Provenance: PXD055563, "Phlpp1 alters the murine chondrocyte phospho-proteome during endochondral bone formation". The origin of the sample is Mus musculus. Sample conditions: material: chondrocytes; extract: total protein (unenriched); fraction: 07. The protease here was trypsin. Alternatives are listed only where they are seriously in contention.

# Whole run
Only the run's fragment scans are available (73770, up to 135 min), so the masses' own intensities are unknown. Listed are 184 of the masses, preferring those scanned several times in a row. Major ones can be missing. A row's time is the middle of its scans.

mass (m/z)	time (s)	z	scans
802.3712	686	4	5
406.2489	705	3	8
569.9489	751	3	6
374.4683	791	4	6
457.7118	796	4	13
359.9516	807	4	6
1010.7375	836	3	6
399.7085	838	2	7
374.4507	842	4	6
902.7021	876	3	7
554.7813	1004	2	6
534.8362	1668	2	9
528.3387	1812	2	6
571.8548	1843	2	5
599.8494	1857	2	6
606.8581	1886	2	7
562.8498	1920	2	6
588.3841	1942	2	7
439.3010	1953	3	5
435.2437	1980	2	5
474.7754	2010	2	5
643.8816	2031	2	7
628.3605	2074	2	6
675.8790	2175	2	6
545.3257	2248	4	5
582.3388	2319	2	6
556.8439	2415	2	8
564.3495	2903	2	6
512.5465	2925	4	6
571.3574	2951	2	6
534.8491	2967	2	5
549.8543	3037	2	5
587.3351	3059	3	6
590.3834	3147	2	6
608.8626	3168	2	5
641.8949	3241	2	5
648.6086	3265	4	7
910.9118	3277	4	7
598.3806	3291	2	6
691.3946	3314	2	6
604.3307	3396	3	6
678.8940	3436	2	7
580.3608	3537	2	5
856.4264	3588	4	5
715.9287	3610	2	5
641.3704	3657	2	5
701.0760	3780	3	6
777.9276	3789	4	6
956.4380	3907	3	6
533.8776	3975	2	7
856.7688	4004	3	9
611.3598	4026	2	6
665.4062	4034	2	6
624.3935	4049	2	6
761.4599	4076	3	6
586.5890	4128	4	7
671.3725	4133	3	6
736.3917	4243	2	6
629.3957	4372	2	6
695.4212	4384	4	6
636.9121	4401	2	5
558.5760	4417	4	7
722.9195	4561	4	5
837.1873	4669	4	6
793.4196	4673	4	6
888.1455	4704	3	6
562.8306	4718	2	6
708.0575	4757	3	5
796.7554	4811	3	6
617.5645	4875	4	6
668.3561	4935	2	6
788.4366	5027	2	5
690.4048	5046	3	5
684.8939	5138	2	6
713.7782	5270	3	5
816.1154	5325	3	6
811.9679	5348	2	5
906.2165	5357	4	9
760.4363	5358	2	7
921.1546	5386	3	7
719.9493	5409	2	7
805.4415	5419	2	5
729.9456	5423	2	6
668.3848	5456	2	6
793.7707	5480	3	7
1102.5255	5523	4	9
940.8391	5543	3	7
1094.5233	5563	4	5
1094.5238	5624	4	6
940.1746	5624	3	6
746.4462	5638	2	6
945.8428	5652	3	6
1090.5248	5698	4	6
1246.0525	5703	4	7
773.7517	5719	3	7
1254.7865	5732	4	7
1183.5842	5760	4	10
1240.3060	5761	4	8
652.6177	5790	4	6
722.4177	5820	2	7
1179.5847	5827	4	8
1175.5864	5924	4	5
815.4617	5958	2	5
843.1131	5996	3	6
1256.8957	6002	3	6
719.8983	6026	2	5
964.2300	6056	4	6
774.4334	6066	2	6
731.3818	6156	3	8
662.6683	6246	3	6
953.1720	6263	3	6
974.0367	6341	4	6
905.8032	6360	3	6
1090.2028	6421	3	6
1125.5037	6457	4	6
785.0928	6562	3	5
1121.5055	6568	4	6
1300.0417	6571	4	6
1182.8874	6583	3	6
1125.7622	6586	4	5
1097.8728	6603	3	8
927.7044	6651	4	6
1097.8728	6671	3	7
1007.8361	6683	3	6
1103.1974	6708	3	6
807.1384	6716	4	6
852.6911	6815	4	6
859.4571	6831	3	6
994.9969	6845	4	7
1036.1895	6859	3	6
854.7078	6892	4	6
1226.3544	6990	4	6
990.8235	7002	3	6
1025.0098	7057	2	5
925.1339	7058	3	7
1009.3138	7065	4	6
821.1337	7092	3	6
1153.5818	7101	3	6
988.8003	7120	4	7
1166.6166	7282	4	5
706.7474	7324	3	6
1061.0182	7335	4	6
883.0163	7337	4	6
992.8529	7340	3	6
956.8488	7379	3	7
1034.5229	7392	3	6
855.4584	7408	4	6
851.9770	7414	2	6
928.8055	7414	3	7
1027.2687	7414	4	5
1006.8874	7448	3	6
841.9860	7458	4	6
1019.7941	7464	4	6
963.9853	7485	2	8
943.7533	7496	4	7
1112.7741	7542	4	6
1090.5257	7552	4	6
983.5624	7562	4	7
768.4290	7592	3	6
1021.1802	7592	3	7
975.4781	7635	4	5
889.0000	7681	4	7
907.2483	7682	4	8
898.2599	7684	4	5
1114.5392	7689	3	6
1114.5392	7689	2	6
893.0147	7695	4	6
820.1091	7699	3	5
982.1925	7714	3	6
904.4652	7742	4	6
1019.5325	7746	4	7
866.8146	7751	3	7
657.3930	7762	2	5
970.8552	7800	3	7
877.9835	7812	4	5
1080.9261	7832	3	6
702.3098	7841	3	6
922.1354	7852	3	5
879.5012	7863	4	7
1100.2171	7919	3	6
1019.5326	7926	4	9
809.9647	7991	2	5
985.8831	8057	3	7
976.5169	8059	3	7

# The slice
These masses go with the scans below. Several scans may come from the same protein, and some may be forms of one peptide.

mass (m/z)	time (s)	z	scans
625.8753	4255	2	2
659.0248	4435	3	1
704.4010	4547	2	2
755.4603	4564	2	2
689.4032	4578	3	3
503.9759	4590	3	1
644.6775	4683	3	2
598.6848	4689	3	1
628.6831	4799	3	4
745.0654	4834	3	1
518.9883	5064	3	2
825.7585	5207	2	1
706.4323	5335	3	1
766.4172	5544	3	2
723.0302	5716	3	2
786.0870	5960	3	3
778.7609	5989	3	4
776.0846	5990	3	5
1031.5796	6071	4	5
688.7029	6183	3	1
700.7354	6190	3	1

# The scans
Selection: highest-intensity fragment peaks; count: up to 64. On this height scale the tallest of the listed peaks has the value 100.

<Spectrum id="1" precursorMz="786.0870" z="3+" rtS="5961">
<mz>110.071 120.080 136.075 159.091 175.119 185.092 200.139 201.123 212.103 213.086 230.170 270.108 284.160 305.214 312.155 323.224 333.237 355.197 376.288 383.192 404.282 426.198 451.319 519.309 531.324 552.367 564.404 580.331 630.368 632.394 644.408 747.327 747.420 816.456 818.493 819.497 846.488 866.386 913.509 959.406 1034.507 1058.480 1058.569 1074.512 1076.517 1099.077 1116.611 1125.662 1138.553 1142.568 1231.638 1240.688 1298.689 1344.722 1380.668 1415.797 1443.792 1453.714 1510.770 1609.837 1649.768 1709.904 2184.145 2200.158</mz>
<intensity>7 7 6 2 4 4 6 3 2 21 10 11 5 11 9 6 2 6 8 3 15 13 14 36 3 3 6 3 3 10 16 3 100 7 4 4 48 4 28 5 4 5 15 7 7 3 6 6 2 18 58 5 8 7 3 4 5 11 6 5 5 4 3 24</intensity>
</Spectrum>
ID: [+304.2071]-VDIDVPDVNIEGPDTK[+304.2071] + a sodium ion in place of a proton (+21.982 Da) (site open)
Estimated confidence: 0.90
From: AHNAK nucleoprotein (Ahnak, E9Q616)
What each peak is: internal GPD at 270.11, intact tag at 305.21, internal DVP at 312.16, a1 at 376.29, b1 at 404.28, internal PDVN at 426.20, y1 at 451.32, b2 at 519.31, y2 at 552.37, b3 at 632.39, b4 at 747.42, a5 at 818.49, b5 at 846.49, b7 at 1058.57, y9 at 1298.69, y11 at 1510.77, y12 at 1609.84

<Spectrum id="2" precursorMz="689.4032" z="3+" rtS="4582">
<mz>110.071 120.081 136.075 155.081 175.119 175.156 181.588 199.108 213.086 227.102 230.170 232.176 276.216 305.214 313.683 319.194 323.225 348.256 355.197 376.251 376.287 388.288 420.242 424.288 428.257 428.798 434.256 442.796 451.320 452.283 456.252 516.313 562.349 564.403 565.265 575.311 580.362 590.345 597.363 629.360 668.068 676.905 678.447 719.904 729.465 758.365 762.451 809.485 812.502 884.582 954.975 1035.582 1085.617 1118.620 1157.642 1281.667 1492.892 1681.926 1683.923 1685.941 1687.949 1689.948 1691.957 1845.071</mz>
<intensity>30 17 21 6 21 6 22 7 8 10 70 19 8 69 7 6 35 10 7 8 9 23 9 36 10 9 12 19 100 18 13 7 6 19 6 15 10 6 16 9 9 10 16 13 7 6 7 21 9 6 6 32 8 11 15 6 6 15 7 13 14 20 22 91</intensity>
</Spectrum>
ID: [+304.2071]-FK[+304.2071]M[+15.9949]PEMNIK[+304.2071]
Estimated confidence: 0.99
From: AHNAK nucleoprotein (Ahnak, E9Q616)
What each peak is: immonium F at 120.08, intact tag at 305.21, a1 at 424.29, b2++ at 442.80, y1 at 451.32, b1 at 452.28, b3++ at 516.31, y2 at 564.40, b5++ at 629.36, parent-CH4SO+++ at 668.07, y3 at 678.45, y4 at 809.49, b2 at 884.58, y6 at 1035.58, y7-CH4SO at 1118.62

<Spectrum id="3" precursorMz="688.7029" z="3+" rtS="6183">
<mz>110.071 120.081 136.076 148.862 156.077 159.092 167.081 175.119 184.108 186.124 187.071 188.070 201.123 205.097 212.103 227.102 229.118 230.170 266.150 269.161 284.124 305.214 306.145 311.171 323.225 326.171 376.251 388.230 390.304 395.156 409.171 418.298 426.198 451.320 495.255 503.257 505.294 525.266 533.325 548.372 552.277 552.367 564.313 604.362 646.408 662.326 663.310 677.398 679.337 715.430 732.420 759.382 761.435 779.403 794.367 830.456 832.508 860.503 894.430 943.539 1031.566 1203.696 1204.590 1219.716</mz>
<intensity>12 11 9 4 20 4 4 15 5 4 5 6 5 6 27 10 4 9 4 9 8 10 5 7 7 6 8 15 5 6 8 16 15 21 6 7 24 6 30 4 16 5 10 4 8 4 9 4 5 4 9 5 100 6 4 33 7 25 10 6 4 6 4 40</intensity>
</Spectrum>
ID: [+304.2071]-LDIDVPNVDVQGPELH
Estimated confidence: 0.99
From: AHNAK nucleoprotein (Ahnak, E9Q616)
What each peak is: immonium H at 110.07, y1 at 156.08, y2 at 269.16, internal GPE at 284.12, intact tag at 305.21, internal VPN at 311.17, a1 at 390.30, b1 at 418.30, internal DVPN at 426.20, y4 at 495.26, internal PNVDV at 525.27, b2 at 533.33, y5 at 552.28, b3 at 646.41, y6-H2O at 662.33, y6-NH3 at 663.31, b4 at 761.44, y7 at 779.40, a5 at 832.51, b5 at 860.50, y8 at 894.43, y11 at 1204.59

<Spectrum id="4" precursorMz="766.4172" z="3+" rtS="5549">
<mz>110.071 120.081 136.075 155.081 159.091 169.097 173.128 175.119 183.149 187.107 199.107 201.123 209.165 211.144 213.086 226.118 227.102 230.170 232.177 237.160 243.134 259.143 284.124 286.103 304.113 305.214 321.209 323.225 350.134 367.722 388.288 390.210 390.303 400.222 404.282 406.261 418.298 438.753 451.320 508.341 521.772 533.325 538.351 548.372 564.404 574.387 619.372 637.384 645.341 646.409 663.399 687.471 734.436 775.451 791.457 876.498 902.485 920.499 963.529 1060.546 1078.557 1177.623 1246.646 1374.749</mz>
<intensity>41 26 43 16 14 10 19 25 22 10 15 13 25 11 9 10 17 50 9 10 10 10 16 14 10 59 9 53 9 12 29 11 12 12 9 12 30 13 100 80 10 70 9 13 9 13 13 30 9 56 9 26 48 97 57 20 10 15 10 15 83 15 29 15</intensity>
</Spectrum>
ID: [+304.2071]-LDIETSDVSLEGPEGK[+304.2071]
Estimated confidence: 0.99
From: AHNAK nucleoprotein (Ahnak, E9Q616)
What each peak is: internal GP at 155.08, internal VS-H2O at 169.10, internal SL-CO at 173.13, internal VS at 187.11, internal PE-CO at 199.11, internal SL at 201.12, internal PE at 227.10, internal IE at 243.13, internal EGP at 284.12, internal TSD-H2O at 286.10, internal TSD at 304.11, intact tag at 305.21, y4++ at 367.72, a1 at 390.30, b1 at 418.30, y1 at 451.32, y2 at 508.34, b2 at 533.33, y3-H2O at 619.37, y3 at 637.38, b3 at 646.41, y4 at 734.44, b4 at 775.45, y5 at 791.46, b5 at 876.50, y6-H2O at 902.49, y6 at 920.50, b6 at 963.53, b7-H2O at 1060.55, b7 at 1078.56, b8 at 1177.62, b9-H2O at 1246.65

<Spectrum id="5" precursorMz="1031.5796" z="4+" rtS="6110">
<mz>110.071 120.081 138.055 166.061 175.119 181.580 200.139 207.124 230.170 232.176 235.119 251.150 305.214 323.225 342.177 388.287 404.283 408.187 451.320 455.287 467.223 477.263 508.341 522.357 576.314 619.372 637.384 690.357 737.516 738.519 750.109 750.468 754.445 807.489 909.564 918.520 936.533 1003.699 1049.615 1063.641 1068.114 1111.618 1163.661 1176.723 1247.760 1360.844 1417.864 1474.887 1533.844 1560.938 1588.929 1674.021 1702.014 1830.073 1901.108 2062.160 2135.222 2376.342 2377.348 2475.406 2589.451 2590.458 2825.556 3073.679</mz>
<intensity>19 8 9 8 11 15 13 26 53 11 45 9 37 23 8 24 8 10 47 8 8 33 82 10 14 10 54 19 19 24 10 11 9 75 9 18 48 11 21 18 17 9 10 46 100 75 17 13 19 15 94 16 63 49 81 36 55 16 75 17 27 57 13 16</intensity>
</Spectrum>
ID: [+304.2071]-GDK[+304.2071]PGLAIGGNIQAPHLEVNPSSVNIEGLEGK[+304.2071]
Estimated confidence: 0.99
From: AHNAK nucleoprotein (Ahnak, E9Q616)
What each peak is: immonium H at 110.07, internal PH-CO at 207.12, internal PH at 235.12, internal HL at 251.15, intact tag at 305.21, internal IGGN at 342.18, y1 at 451.32, b3++ at 455.29, b2 at 477.26, y2 at 508.34, internal PHLEV at 576.31, y3-H2O at 619.37, y3 at 637.38, internal PHLEVN at 690.36, b17+++ at 750.11, y4 at 750.47, y5 at 807.49, b3 at 909.56, y6-H2O at 918.52, y6 at 936.53, y7 at 1049.62, b5 at 1063.64, b16++ at 1068.11, y8 at 1163.66, b6 at 1176.72, b7 at 1247.76, b8 at 1360.84, b9 at 1417.86, b10 at 1474.89, y12 at 1533.84, a11 at 1560.94, b11 at 1588.93, a12 at 1674.02, b12 at 1702.01, b13 at 1830.07, b14 at 1901.11, parent++ at 2062.16, b16 at 2135.22, b18 at 2377.35, b20 at 2590.46

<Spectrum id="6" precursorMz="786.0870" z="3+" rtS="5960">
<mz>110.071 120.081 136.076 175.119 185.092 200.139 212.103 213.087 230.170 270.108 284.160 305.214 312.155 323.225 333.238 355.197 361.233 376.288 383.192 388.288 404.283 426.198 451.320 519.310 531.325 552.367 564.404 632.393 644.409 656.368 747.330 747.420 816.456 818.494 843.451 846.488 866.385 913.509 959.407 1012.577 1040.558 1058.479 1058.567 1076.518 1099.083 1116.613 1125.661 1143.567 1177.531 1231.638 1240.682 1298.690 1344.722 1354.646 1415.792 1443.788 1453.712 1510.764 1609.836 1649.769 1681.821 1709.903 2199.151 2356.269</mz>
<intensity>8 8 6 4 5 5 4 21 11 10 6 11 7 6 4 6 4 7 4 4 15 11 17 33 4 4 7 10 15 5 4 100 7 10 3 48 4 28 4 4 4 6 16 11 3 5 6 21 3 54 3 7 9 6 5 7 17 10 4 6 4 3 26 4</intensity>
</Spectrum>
The same precursor as scan 1 and at about the same time. A modification may sit on another residue here, which would move the fragments between the two sites. Shared peaks include that scan's b4, b5, b7, y1, y2, y9, y11 and y12.
ID: [+304.2071]-VDIDVPDVNIEGPDTK[+304.2071] and a sodium ion in place of a proton (+21.982 Da), position not fixed by the fragments
Estimated confidence: 0.90
From: AHNAK nucleoprotein (Ahnak, E9Q616)
What each peak is: intact tag at 305.21, internal DVP at 312.16, a1 at 376.29, b1 at 404.28, internal PDVN at 426.20, y1 at 451.32, b2 at 519.31, y2 at 552.37, b3 at 632.39, b4 at 747.42, a5 at 818.49, y5 at 843.45, b5 at 846.49, b7-H2O at 1040.56, b7 at 1058.57, y9 at 1298.69, y11 at 1510.76, y12 at 1609.84

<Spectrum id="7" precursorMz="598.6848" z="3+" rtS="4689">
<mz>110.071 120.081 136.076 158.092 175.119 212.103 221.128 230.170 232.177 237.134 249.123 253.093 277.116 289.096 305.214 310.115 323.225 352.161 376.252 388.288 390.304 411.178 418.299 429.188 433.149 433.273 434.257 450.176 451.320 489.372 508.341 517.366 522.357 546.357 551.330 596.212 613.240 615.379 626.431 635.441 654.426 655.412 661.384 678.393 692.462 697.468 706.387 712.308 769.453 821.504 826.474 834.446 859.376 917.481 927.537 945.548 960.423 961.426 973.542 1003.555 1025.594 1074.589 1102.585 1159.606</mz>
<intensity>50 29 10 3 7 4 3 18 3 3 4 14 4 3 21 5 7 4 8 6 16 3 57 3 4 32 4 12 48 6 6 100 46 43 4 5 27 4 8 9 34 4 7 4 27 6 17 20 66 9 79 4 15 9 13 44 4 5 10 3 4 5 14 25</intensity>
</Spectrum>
ID: [+304.2071]-IVHDGFEGLAK[+304.2071]
Estimated confidence: 0.99
From: ATP-dependent 6-phosphofructokinase, liver type (Pfkl, P12382)
What each peak is: immonium H at 110.07, immonium F at 120.08, internal VH at 237.13, internal FE-CO at 249.12, internal HD at 253.09, internal FE at 277.12, intact tag at 305.21, internal HDG at 310.12, internal VHD at 352.16, a1 at 390.30, b1 at 418.30, y1 at 451.32, a2 at 489.37, b2 at 517.37, y2 at 522.36, a3 at 626.43, y3 at 635.44, b3 at 654.43, y4 at 692.46, b4 at 769.45, y5 at 821.50, b5 at 826.47, a6 at 945.55, b6 at 973.54, y7 at 1025.59, a7 at 1074.59, b7 at 1102.59, b8 at 1159.61

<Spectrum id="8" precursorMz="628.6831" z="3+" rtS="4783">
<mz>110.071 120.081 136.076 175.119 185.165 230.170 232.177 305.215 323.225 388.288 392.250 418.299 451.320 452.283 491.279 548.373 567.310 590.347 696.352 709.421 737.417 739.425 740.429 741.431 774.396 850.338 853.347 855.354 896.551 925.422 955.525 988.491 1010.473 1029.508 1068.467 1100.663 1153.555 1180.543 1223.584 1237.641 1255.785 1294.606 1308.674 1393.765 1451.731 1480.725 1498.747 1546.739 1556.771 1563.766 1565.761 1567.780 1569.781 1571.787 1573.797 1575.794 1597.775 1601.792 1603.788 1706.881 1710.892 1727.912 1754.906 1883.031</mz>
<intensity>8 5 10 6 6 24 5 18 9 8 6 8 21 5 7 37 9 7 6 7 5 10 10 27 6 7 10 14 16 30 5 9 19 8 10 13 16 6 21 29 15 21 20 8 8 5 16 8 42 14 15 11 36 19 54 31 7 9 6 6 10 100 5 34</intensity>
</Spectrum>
ID: [+304.2071]-GEGPEVDVNLPK[+304.2071] + a sodium ion in place of a proton (+21.982 Da) (site open)
Estimated confidence: 0.40
Not ruled out: none of these - 0.60
From: AHNAK nucleoprotein (Ahnak, E9Q616), if the peptide is right
What each peak is: intact tag at 305.22, y1 at 451.32, b2 at 491.28, y2 at 548.37, b5 at 774.40, b7 at 1010.47, b9 at 1223.58, y10 at 1393.77

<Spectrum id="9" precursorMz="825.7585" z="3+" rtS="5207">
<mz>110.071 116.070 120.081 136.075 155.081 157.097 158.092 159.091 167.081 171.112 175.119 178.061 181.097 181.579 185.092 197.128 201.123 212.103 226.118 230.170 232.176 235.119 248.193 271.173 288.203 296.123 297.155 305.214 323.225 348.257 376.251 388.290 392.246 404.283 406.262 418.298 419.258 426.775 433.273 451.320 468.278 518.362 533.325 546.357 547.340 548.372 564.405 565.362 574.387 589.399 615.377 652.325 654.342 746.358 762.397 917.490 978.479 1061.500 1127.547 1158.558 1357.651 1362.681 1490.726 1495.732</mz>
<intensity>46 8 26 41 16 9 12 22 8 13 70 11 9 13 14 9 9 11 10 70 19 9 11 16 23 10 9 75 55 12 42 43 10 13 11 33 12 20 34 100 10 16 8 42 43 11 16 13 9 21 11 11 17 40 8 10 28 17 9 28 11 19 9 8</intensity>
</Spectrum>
ID: none found

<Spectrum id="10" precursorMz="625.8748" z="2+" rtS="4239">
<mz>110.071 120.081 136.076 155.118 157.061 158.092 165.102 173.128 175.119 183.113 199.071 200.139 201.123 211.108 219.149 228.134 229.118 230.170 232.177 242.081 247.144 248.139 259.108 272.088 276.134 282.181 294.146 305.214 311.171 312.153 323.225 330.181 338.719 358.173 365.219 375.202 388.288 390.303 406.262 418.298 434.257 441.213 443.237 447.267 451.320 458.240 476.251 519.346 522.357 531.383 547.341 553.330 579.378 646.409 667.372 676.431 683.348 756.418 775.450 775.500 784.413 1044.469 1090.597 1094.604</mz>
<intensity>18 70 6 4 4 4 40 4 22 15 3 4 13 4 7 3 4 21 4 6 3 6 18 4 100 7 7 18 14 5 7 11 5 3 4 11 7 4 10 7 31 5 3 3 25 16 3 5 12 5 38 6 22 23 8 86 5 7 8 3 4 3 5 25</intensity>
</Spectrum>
ID: FQVTVPGAK[+304.2071]
Estimated confidence: 0.99
From: AHNAK nucleoprotein (Ahnak, E9Q616)
What each peak is: immonium F at 120.08, internal VT-CO at 173.13, internal VT-H2O at 183.11, internal QV-CO at 200.14, internal VT at 201.12, internal QV at 228.13, a2 at 248.14, b2-NH3 at 259.11, b2 at 276.13, intact tag at 305.21, y4++ at 338.72, b3-NH3 at 358.17, b3 at 375.20, y1 at 451.32, b4-H2O at 458.24, b4 at 476.25, y2 at 522.36, y3 at 579.38, y4 at 676.43, y5 at 775.50

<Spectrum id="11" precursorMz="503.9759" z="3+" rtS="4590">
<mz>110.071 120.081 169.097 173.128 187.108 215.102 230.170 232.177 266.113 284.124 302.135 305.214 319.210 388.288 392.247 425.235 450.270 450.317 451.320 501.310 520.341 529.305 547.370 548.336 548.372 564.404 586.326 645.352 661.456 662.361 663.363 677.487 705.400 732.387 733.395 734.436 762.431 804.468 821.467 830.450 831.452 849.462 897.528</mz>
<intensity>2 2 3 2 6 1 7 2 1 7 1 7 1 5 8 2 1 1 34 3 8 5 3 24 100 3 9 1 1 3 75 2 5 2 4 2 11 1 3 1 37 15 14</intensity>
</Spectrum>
ID: [+304.2071]-SGVDVSLPK[+304.2071]
Estimated confidence: 0.99
From: AHNAK nucleoprotein (Ahnak, E9Q616)
What each peak is: internal VS-H2O at 169.10, internal VS at 187.11, internal VD at 215.10, internal DVS-H2O at 284.12, internal DVS at 302.14, intact tag at 305.21, b1 at 392.25, y1 at 451.32, a3 at 520.34, b3 at 548.34, y2 at 548.37, b4-H2O at 645.35, y3 at 661.46, b4 at 663.36, a5 at 734.44, b5 at 762.43, a6 at 821.47, b6-H2O at 831.45, b6 at 849.46

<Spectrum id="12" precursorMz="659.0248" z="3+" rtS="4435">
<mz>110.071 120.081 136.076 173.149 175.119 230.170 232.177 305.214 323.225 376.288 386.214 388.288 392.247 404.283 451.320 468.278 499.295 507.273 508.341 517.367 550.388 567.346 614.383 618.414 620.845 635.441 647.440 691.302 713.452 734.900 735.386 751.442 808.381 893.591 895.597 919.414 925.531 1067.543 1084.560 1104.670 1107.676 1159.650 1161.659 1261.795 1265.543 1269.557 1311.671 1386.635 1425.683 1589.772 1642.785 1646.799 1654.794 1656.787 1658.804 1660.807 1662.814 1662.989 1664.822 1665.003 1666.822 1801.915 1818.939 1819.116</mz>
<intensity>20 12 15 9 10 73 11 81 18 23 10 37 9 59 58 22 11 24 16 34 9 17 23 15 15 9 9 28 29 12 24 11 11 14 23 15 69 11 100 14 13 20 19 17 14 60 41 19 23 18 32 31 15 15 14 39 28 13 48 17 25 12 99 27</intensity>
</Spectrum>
ID: [+304.2071]-SDIDVSGPNVDVK[+304.2071] and a sodium ion in place of a proton (+21.982 Da), position not fixed by the fragments
Estimated confidence: 0.40
Not ruled out: none of these - 0.60
From: AHNAK nucleoprotein (Ahnak, E9Q616), if the peptide is right
What each peak is: intact tag at 305.21, b1 at 392.25, y1 at 451.32, b2 at 507.27, y2 at 550.39, y9++ at 620.85, y11++ at 734.90, b4 at 735.39, b11 at 1425.68

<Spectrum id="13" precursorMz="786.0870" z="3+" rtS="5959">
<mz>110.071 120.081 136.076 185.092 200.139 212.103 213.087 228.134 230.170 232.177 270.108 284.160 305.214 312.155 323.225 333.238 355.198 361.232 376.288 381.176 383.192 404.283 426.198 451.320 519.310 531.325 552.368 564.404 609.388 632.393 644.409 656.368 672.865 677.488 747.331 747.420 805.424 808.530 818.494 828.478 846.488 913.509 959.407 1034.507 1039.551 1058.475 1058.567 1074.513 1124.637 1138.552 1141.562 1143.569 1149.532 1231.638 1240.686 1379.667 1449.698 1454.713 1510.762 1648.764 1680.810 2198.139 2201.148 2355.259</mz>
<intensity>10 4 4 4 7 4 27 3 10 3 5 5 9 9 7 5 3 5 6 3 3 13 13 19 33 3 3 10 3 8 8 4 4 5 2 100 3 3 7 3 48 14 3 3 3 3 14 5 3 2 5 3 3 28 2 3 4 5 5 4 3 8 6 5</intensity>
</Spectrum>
The same precursor as scan 1 and at about the same time. A modification may sit on another residue here, which would move the fragments between the two sites. Shared peaks include scan 1's b2, b3, b4, b5, b7, y1, y2 and y11.
ID: [+304.2071]-VDIDVPDVNIEGPDTK[+304.2071] plus a sodium ion in place of a proton (+21.982 Da), site not determined
Estimated confidence: 0.90
From: AHNAK nucleoprotein (Ahnak, E9Q616)
What each peak is: internal PD-CO at 185.09, internal NI-CO at 200.14, internal PD at 213.09, internal NI at 228.13, intact tag at 305.21, internal DVP at 312.16, a1 at 376.29, b1 at 404.28, internal PDVN at 426.20, y1 at 451.32, b2 at 519.31, y2 at 552.37, b3 at 632.39, b4 at 747.42, y12++ at 805.42, a5 at 818.49, b5-H2O at 828.48, b5 at 846.49, b7 at 1058.57, y11 at 1510.76

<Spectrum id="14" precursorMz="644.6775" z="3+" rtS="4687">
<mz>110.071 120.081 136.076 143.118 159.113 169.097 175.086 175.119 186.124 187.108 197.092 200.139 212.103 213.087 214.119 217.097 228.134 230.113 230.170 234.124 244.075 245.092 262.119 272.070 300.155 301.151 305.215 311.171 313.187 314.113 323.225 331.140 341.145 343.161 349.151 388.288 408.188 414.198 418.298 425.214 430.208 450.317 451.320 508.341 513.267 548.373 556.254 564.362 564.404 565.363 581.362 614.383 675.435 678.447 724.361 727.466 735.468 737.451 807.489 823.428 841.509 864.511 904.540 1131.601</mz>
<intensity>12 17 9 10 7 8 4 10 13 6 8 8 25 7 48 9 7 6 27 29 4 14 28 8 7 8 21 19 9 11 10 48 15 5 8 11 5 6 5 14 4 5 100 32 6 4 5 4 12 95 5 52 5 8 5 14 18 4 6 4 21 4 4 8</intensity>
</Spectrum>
ID: VNVEAPNVNMEGLGGK[+304.2071]
Estimated confidence: 0.99
From: AHNAK nucleoprotein (Ahnak, E9Q616)
What each peak is: a2 at 186.12, b2-NH3 at 197.09, b2 at 214.12, internal GLG at 228.13, internal VEA at 300.16, intact tag at 305.22, internal PNV at 311.17, b3 at 313.19, internal NVE at 343.16, internal NVEA at 414.20, internal PNVN at 425.21, y1 at 451.32, y2 at 508.34, b5 at 513.27, internal PNVNM at 556.25, y3 at 565.36, y4 at 678.45, b7 at 724.36, y5 at 735.47, b8 at 823.43, y6 at 864.51

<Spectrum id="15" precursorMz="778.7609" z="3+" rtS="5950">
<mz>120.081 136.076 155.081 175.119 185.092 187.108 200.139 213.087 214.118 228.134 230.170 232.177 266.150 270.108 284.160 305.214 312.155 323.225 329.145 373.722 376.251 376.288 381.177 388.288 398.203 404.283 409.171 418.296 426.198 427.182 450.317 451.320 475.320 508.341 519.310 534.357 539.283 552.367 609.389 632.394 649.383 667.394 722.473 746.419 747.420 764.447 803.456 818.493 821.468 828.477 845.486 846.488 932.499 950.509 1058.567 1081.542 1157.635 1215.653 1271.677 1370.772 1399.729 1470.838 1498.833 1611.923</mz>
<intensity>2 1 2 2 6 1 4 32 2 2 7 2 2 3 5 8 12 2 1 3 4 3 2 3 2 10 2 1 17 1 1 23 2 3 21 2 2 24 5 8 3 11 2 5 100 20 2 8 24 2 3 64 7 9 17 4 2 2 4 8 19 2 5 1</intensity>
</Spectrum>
Against scan 1, the neutral mass is about 21.98 Da lighter. Shared peaks include scan 1's b1, b2, b3, b4, b5, b7, y1 and y2.
ID: [+304.2071]-VDIDVPDVNIEGPDTK[+304.2071]
Estimated confidence: 0.99
From: AHNAK nucleoprotein (Ahnak, E9Q616)
What each peak is: internal GP at 155.08, internal PD-CO at 185.09, internal NI-CO at 200.14, internal PD at 213.09, internal VN at 214.12, internal NI at 228.13, internal GPD at 270.11, intact tag at 305.21, internal DVP at 312.16, internal DVN at 329.15, y4-H2O++ at 373.72, a1 at 376.29, b1 at 404.28, internal PDVN at 426.20, internal DVPD at 427.18, y1 at 451.32, b2 at 519.31, y2-H2O at 534.36, internal PDVNI at 539.28, y2 at 552.37, b3 at 632.39, y3-H2O at 649.38, y3 at 667.39, b4 at 747.42, y4 at 764.45, y5-H2O at 803.46, a5 at 818.49, y5 at 821.47, b5-H2O at 828.48, b5 at 846.49, y6-H2O at 932.50, y6 at 950.51, b7 at 1058.57, b8 at 1157.64, b9 at 1271.68
Another precursor seems to contribute: [+304.2071]-RPVFPPLSGDQLLTGK[+304.2071] (3+, m/z 778.47): y2 at 508.34, y3 at 609.39, y4 at 722.47, b10 at 1370.77, b11 at 1498.83, b12 at 1611.92

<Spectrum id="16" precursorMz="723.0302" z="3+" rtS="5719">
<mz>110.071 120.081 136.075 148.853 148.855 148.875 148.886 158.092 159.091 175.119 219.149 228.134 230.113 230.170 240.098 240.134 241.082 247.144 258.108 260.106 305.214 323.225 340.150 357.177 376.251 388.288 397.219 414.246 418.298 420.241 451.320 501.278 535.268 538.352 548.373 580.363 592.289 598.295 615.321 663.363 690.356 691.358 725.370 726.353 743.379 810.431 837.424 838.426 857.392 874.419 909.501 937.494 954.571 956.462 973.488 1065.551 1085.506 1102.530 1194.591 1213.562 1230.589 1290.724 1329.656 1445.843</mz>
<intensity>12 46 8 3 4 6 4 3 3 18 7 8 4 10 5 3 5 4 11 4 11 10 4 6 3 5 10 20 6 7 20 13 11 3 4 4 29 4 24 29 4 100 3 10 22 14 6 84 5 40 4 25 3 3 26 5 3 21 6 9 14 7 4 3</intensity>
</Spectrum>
ID: [+304.2071]-DDGVFVQEVMQNSPAAR
Estimated confidence: 0.99
From: AHNAK nucleoprotein (Ahnak, E9Q616)
What each peak is: immonium F at 120.08, y1-NH3 at 158.09, y1 at 175.12, internal VF-CO at 219.15, internal VQ at 228.13, internal QE-CO at 230.11, internal QE-H2O at 240.10, internal PAA at 240.13, internal VF at 247.14, internal QE at 258.11, internal MQ at 260.11, intact tag at 305.21, internal VQE at 357.18, y4-NH3 at 397.22, y4 at 414.25, b1 at 420.24, y5 at 501.28, b2 at 535.27, b3 at 592.29, y6-NH3 at 598.30, y6 at 615.32, a4 at 663.36, b4 at 691.36, y7-H2O at 725.37, y7-NH3 at 726.35, y7 at 743.38, a5 at 810.43, b5 at 838.43, y8-NH3 at 857.39, y8 at 874.42, a6 at 909.50, b6 at 937.49, y9-NH3 at 956.46, y9 at 973.49, b7 at 1065.55, y10-NH3 at 1085.51, y10 at 1102.53, b8 at 1194.59, y11-NH3 at 1213.56, y11 at 1230.59, y12 at 1329.66

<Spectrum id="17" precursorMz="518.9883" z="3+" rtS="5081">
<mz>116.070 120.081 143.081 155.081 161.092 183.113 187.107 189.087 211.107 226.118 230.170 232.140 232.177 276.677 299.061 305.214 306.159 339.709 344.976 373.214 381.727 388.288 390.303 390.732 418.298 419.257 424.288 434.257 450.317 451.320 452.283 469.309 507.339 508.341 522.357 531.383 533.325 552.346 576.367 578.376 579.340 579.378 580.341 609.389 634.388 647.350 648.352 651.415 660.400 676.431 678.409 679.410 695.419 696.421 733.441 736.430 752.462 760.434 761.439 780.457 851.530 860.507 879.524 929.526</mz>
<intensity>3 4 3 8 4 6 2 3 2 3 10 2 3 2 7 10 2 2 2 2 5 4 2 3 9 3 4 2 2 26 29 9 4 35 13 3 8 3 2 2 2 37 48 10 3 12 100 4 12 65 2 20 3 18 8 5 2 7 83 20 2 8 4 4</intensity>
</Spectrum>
Compared with scan 10, this peptide measures about 304.21 Da heavier. Recurring here: that scan's y1, y2, y3 and y4. Moved by the same mass: scan 10's b2 to 580.34, b3 to 679.41, b4 to 780.46.
ID: [+304.2071]-FQVTVPGAK[+304.2071]
Estimated confidence: 0.99
From: AHNAK nucleoprotein (Ahnak, E9Q616)
What each peak is: immonium F at 120.08, internal PGA at 226.12, intact tag at 305.21, a1 at 424.29, y1 at 451.32, b1 at 452.28, y2 at 522.36, y8++ at 552.35, y3 at 579.38, b2 at 580.34, a3 at 651.42, y4 at 676.43, b3 at 679.41, a4 at 752.46, b4 at 780.46, a5 at 851.53, b5 at 879.52

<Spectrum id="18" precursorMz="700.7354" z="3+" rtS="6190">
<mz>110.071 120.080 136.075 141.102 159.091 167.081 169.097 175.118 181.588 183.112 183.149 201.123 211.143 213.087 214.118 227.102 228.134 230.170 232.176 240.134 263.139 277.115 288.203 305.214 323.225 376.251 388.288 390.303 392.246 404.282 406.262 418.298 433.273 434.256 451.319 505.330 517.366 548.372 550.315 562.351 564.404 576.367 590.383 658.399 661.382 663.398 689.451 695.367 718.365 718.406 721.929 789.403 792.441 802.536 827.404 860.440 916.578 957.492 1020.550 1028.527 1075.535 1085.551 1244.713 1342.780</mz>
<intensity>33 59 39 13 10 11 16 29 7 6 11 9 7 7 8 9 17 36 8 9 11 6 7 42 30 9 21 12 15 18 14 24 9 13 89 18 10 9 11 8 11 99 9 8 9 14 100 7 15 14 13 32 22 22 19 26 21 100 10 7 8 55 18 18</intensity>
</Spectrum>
ID: [+304.2071]-SLAILNVGAPAAGMNAAVR
Estimated confidence: 0.99
From: ATP-dependent 6-phosphofructokinase, liver type (Pfkl, P12382)
What each peak is: y1 at 175.12, internal VGA at 228.13, internal APA at 240.13, intact tag at 305.21, b1 at 392.25, b2 at 505.33, a3 at 548.37, b3 at 576.37, b4 at 689.45, y7 at 718.37, y8 at 789.40, b5 at 802.54, y9 at 860.44, b6 at 916.58, y10 at 957.49, y11 at 1028.53, y12 at 1085.55

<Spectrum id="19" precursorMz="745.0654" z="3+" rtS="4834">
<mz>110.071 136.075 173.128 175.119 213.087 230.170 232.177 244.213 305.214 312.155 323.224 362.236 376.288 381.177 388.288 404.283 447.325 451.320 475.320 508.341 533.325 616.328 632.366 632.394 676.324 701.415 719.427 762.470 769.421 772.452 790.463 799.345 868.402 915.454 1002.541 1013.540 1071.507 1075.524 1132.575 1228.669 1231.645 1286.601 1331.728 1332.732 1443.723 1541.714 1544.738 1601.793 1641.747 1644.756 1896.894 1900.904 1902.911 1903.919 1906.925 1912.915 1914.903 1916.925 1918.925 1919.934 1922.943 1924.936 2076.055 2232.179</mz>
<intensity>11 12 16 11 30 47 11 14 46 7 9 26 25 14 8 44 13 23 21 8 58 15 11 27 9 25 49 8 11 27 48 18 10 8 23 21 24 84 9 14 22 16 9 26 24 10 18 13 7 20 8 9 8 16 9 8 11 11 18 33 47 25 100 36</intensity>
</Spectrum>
ID: [+304.2071]-VEVSAPDVSIEGSEGK[+304.2071] and a sodium ion in place of a proton (+21.982 Da), position not fixed by the fragments
Estimated confidence: 0.90
From: AHNAK nucleoprotein (Ahnak, E9Q616)
What each peak is: intact tag at 305.21, internal PDV at 312.16, a1 at 376.29, b1 at 404.28, y1 at 451.32, y2 at 508.34, b2 at 533.33, y9++ at 616.33, b3 at 632.39, b4-H2O at 701.42, b4 at 719.43, a5 at 762.47, b5-H2O at 772.45, b5 at 790.46, y15++ at 915.45, b7 at 1002.54, y8 at 1132.58, y9 at 1231.65, y11 at 1443.72, y13 at 1601.79

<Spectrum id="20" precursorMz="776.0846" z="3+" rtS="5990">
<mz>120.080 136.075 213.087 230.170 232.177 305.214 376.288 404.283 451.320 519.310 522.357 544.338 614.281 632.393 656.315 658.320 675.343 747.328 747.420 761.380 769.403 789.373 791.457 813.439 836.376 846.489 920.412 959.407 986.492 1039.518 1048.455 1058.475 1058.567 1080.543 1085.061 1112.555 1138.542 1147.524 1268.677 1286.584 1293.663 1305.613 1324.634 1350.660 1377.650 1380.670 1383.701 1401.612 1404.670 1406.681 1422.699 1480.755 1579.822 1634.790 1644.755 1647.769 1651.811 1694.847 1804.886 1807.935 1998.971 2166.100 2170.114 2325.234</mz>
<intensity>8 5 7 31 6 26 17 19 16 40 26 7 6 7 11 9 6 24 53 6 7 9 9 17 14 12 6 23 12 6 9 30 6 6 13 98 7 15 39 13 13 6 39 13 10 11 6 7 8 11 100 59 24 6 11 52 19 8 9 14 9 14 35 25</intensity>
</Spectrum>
ID: [+304.2071]-VDIDVPDVNIEGPDAK[+304.2071] with a sodium ion in place of a proton (+21.982 Da) (unlocalised)
Estimated confidence: 0.90
From: AHNAK nucleoprotein (Ahnak, E9Q616)
What each peak is: intact tag at 305.21, a1 at 376.29, b1 at 404.28, y1 at 451.32, b2 at 519.31, y2 at 522.36, b3 at 632.39, b4 at 747.42, y5 at 791.46, b5 at 846.49, b7 at 1058.57, y9 at 1268.68, y10 at 1383.70, y11 at 1480.76, y12 at 1579.82, y13 at 1694.85, b14 at 1804.89, y14 at 1807.94

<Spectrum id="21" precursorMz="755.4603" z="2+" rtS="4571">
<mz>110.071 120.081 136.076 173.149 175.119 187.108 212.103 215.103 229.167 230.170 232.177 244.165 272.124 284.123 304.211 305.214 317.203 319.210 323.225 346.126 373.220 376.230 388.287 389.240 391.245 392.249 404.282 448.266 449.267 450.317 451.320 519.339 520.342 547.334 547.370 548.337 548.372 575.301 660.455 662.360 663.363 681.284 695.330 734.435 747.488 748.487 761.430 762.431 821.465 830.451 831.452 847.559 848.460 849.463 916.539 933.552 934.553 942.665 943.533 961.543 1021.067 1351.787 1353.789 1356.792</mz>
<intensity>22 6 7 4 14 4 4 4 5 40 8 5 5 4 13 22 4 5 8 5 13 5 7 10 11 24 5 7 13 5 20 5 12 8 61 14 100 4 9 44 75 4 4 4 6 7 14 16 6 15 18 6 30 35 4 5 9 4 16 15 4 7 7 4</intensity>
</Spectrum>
Same neutral mass as scan 11, in a different charge state and at about the same time. The peaks in common include that scan's b1, b3, b4, b5, b6, y1 and y2.
ID: [+304.2071]-SGVDVSLPK[+304.2071]
Estimated confidence: 0.99
From: AHNAK nucleoprotein (Ahnak, E9Q616)
What each peak is: internal GVD at 272.12, intact tag at 305.21, b1 at 392.25, b2 at 449.27, y1 at 451.32, a3 at 520.34, b3 at 548.34, y2 at 548.37, b4 at 663.36, a5 at 734.44, y4 at 748.49, b5 at 762.43, a6 at 821.47, b6-H2O at 831.45, y5 at 847.56, b6 at 849.46

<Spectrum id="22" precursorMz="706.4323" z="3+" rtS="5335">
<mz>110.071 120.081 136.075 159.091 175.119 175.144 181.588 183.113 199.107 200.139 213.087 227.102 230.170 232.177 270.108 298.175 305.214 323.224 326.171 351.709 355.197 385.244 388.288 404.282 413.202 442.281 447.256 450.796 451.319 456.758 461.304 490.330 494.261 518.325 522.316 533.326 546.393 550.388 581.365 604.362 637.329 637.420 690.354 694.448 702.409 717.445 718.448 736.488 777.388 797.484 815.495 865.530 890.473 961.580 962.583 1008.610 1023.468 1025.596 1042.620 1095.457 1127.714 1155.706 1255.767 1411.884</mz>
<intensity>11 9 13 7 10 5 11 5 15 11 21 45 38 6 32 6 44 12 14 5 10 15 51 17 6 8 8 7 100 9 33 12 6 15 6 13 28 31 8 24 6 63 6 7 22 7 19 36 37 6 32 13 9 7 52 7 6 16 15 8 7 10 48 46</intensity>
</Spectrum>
ID: LK[+304.2071]GPDINLPEVSVK[+304.2071]
Estimated confidence: 0.99
From: AHNAK nucleoprotein (Ahnak, E9Q616)
What each peak is: internal GPD at 270.11, intact tag at 305.21, internal PDI at 326.17, internal PEVS at 413.20, y1 at 451.32, b2 at 546.39, y2 at 550.39, y3 at 637.42, internal K[+304.2071]GPD at 702.41, y4 at 736.49, b5-H2O at 797.48, b5 at 815.50, y5 at 865.53, y6 at 962.58, b7-NH3 at 1025.60, b7 at 1042.62, a8 at 1127.71, b8 at 1155.71

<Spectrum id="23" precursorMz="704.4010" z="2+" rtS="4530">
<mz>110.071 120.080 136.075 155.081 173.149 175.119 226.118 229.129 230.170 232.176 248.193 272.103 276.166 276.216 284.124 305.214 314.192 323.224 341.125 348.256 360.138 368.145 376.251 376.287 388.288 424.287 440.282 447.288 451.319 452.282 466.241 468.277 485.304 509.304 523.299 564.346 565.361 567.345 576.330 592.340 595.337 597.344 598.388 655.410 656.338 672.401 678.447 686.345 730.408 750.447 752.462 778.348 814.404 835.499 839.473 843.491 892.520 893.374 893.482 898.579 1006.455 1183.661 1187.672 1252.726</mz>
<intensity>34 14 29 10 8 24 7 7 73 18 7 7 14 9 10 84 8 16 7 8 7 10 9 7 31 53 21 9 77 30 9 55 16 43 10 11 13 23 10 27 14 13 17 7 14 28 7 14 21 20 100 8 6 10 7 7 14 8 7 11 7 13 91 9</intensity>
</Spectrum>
ID: [+304.2071]-FGM[+15.9949]PGFK[+304.2071]
Estimated confidence: 0.99
From: AHNAK nucleoprotein (Ahnak, E9Q616)
What each peak is: immonium F at 120.08, intact tag at 305.21, a1 at 424.29, y1 at 451.32, b1 at 452.28, b2 at 509.30, b3-CH4SO at 592.34, y2 at 598.39, y3 at 655.41, b3 at 656.34, parent-CH4SO++ at 672.40, y4 at 752.46, y5-CH4SO at 835.50, y6-CH4SO at 892.52, b6-CH4SO at 893.48

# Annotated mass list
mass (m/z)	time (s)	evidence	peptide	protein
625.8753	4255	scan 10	FQVTVPGAK[+304.2071]	Ahnak
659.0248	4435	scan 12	[+304.2071]-SDIDVSGPNVDVK[+304.2071] plus a sodium ion in place of a proton (+21.982 Da), site not determined (only a guess)	Ahnak, if the peptide is right
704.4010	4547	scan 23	[+304.2071]-FGM[+15.9949]PGFK[+304.2071]	Ahnak
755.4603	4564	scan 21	[+304.2071]-SGVDVSLPK[+304.2071]	Ahnak
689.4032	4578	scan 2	[+304.2071]-FK[+304.2071]M[+15.9949]PEMNIK[+304.2071]	Ahnak
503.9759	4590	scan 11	[+304.2071]-SGVDVSLPK[+304.2071]	Ahnak
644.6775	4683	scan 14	VNVEAPNVNMEGLGGK[+304.2071]	Ahnak
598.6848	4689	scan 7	[+304.2071]-IVHDGFEGLAK[+304.2071]	Pfkl
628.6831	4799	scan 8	[+304.2071]-GEGPEVDVNLPK[+304.2071] and a sodium ion in place of a proton (+21.982 Da), position not fixed by the fragments (only a guess)	Ahnak, if the peptide is right
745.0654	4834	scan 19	[+304.2071]-VEVSAPDVSIEGSEGK[+304.2071], carrying a sodium ion in place of a proton (+21.982 Da) at an undetermined site	Ahnak
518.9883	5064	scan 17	[+304.2071]-FQVTVPGAK[+304.2071]	Ahnak
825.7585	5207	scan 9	unknown	-
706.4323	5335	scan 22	LK[+304.2071]GPDINLPEVSVK[+304.2071]	Ahnak
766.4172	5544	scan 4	[+304.2071]-LDIETSDVSLEGPEGK[+304.2071]	Ahnak
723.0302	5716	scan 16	[+304.2071]-DDGVFVQEVMQNSPAAR	Ahnak
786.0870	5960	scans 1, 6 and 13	[+304.2071]-VDIDVPDVNIEGPDTK[+304.2071] with a sodium ion in place of a proton (+21.982 Da) (unlocalised)	Ahnak
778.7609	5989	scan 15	[+304.2071]-VDIDVPDVNIEGPDTK[+304.2071]	Ahnak
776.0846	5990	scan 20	[+304.2071]-VDIDVPDVNIEGPDAK[+304.2071], carrying a sodium ion in place of a proton (+21.982 Da) at an undetermined site	Ahnak
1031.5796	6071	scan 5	[+304.2071]-GDK[+304.2071]PGLAIGGNIQAPHLEVNPSSVNIEGLEGK[+304.2071]	Ahnak
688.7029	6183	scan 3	[+304.2071]-LDIDVPNVDVQGPELH	Ahnak
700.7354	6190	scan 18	[+304.2071]-SLAILNVGAPAAGMNAAVR	Pfkl

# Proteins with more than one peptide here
- Scans 1, 2, 3, 4, 5, 6, 10, 11, 13, 14, 15, 16, 17, 19, 20, 21, 22 and 23: 13 peptides of AHNAK nucleoprotein (Ahnak, E9Q616). These scans cover residues 30-46, 246-254, 344-375, 665-694, 784-799, 858-873, 884-890, 1161-1176, 1287-1302, 1308-1316, 1539-1554 and 1714-1722 of its 5656 residues. Scans 8 and 12 may belong here too.
- Scans 7 and 18: 2 peptides of ATP-dependent 6-phosphofructokinase, liver type (Pfkl, P12382). These scans cover residues 401-419 and 434-444 of its 780 residues.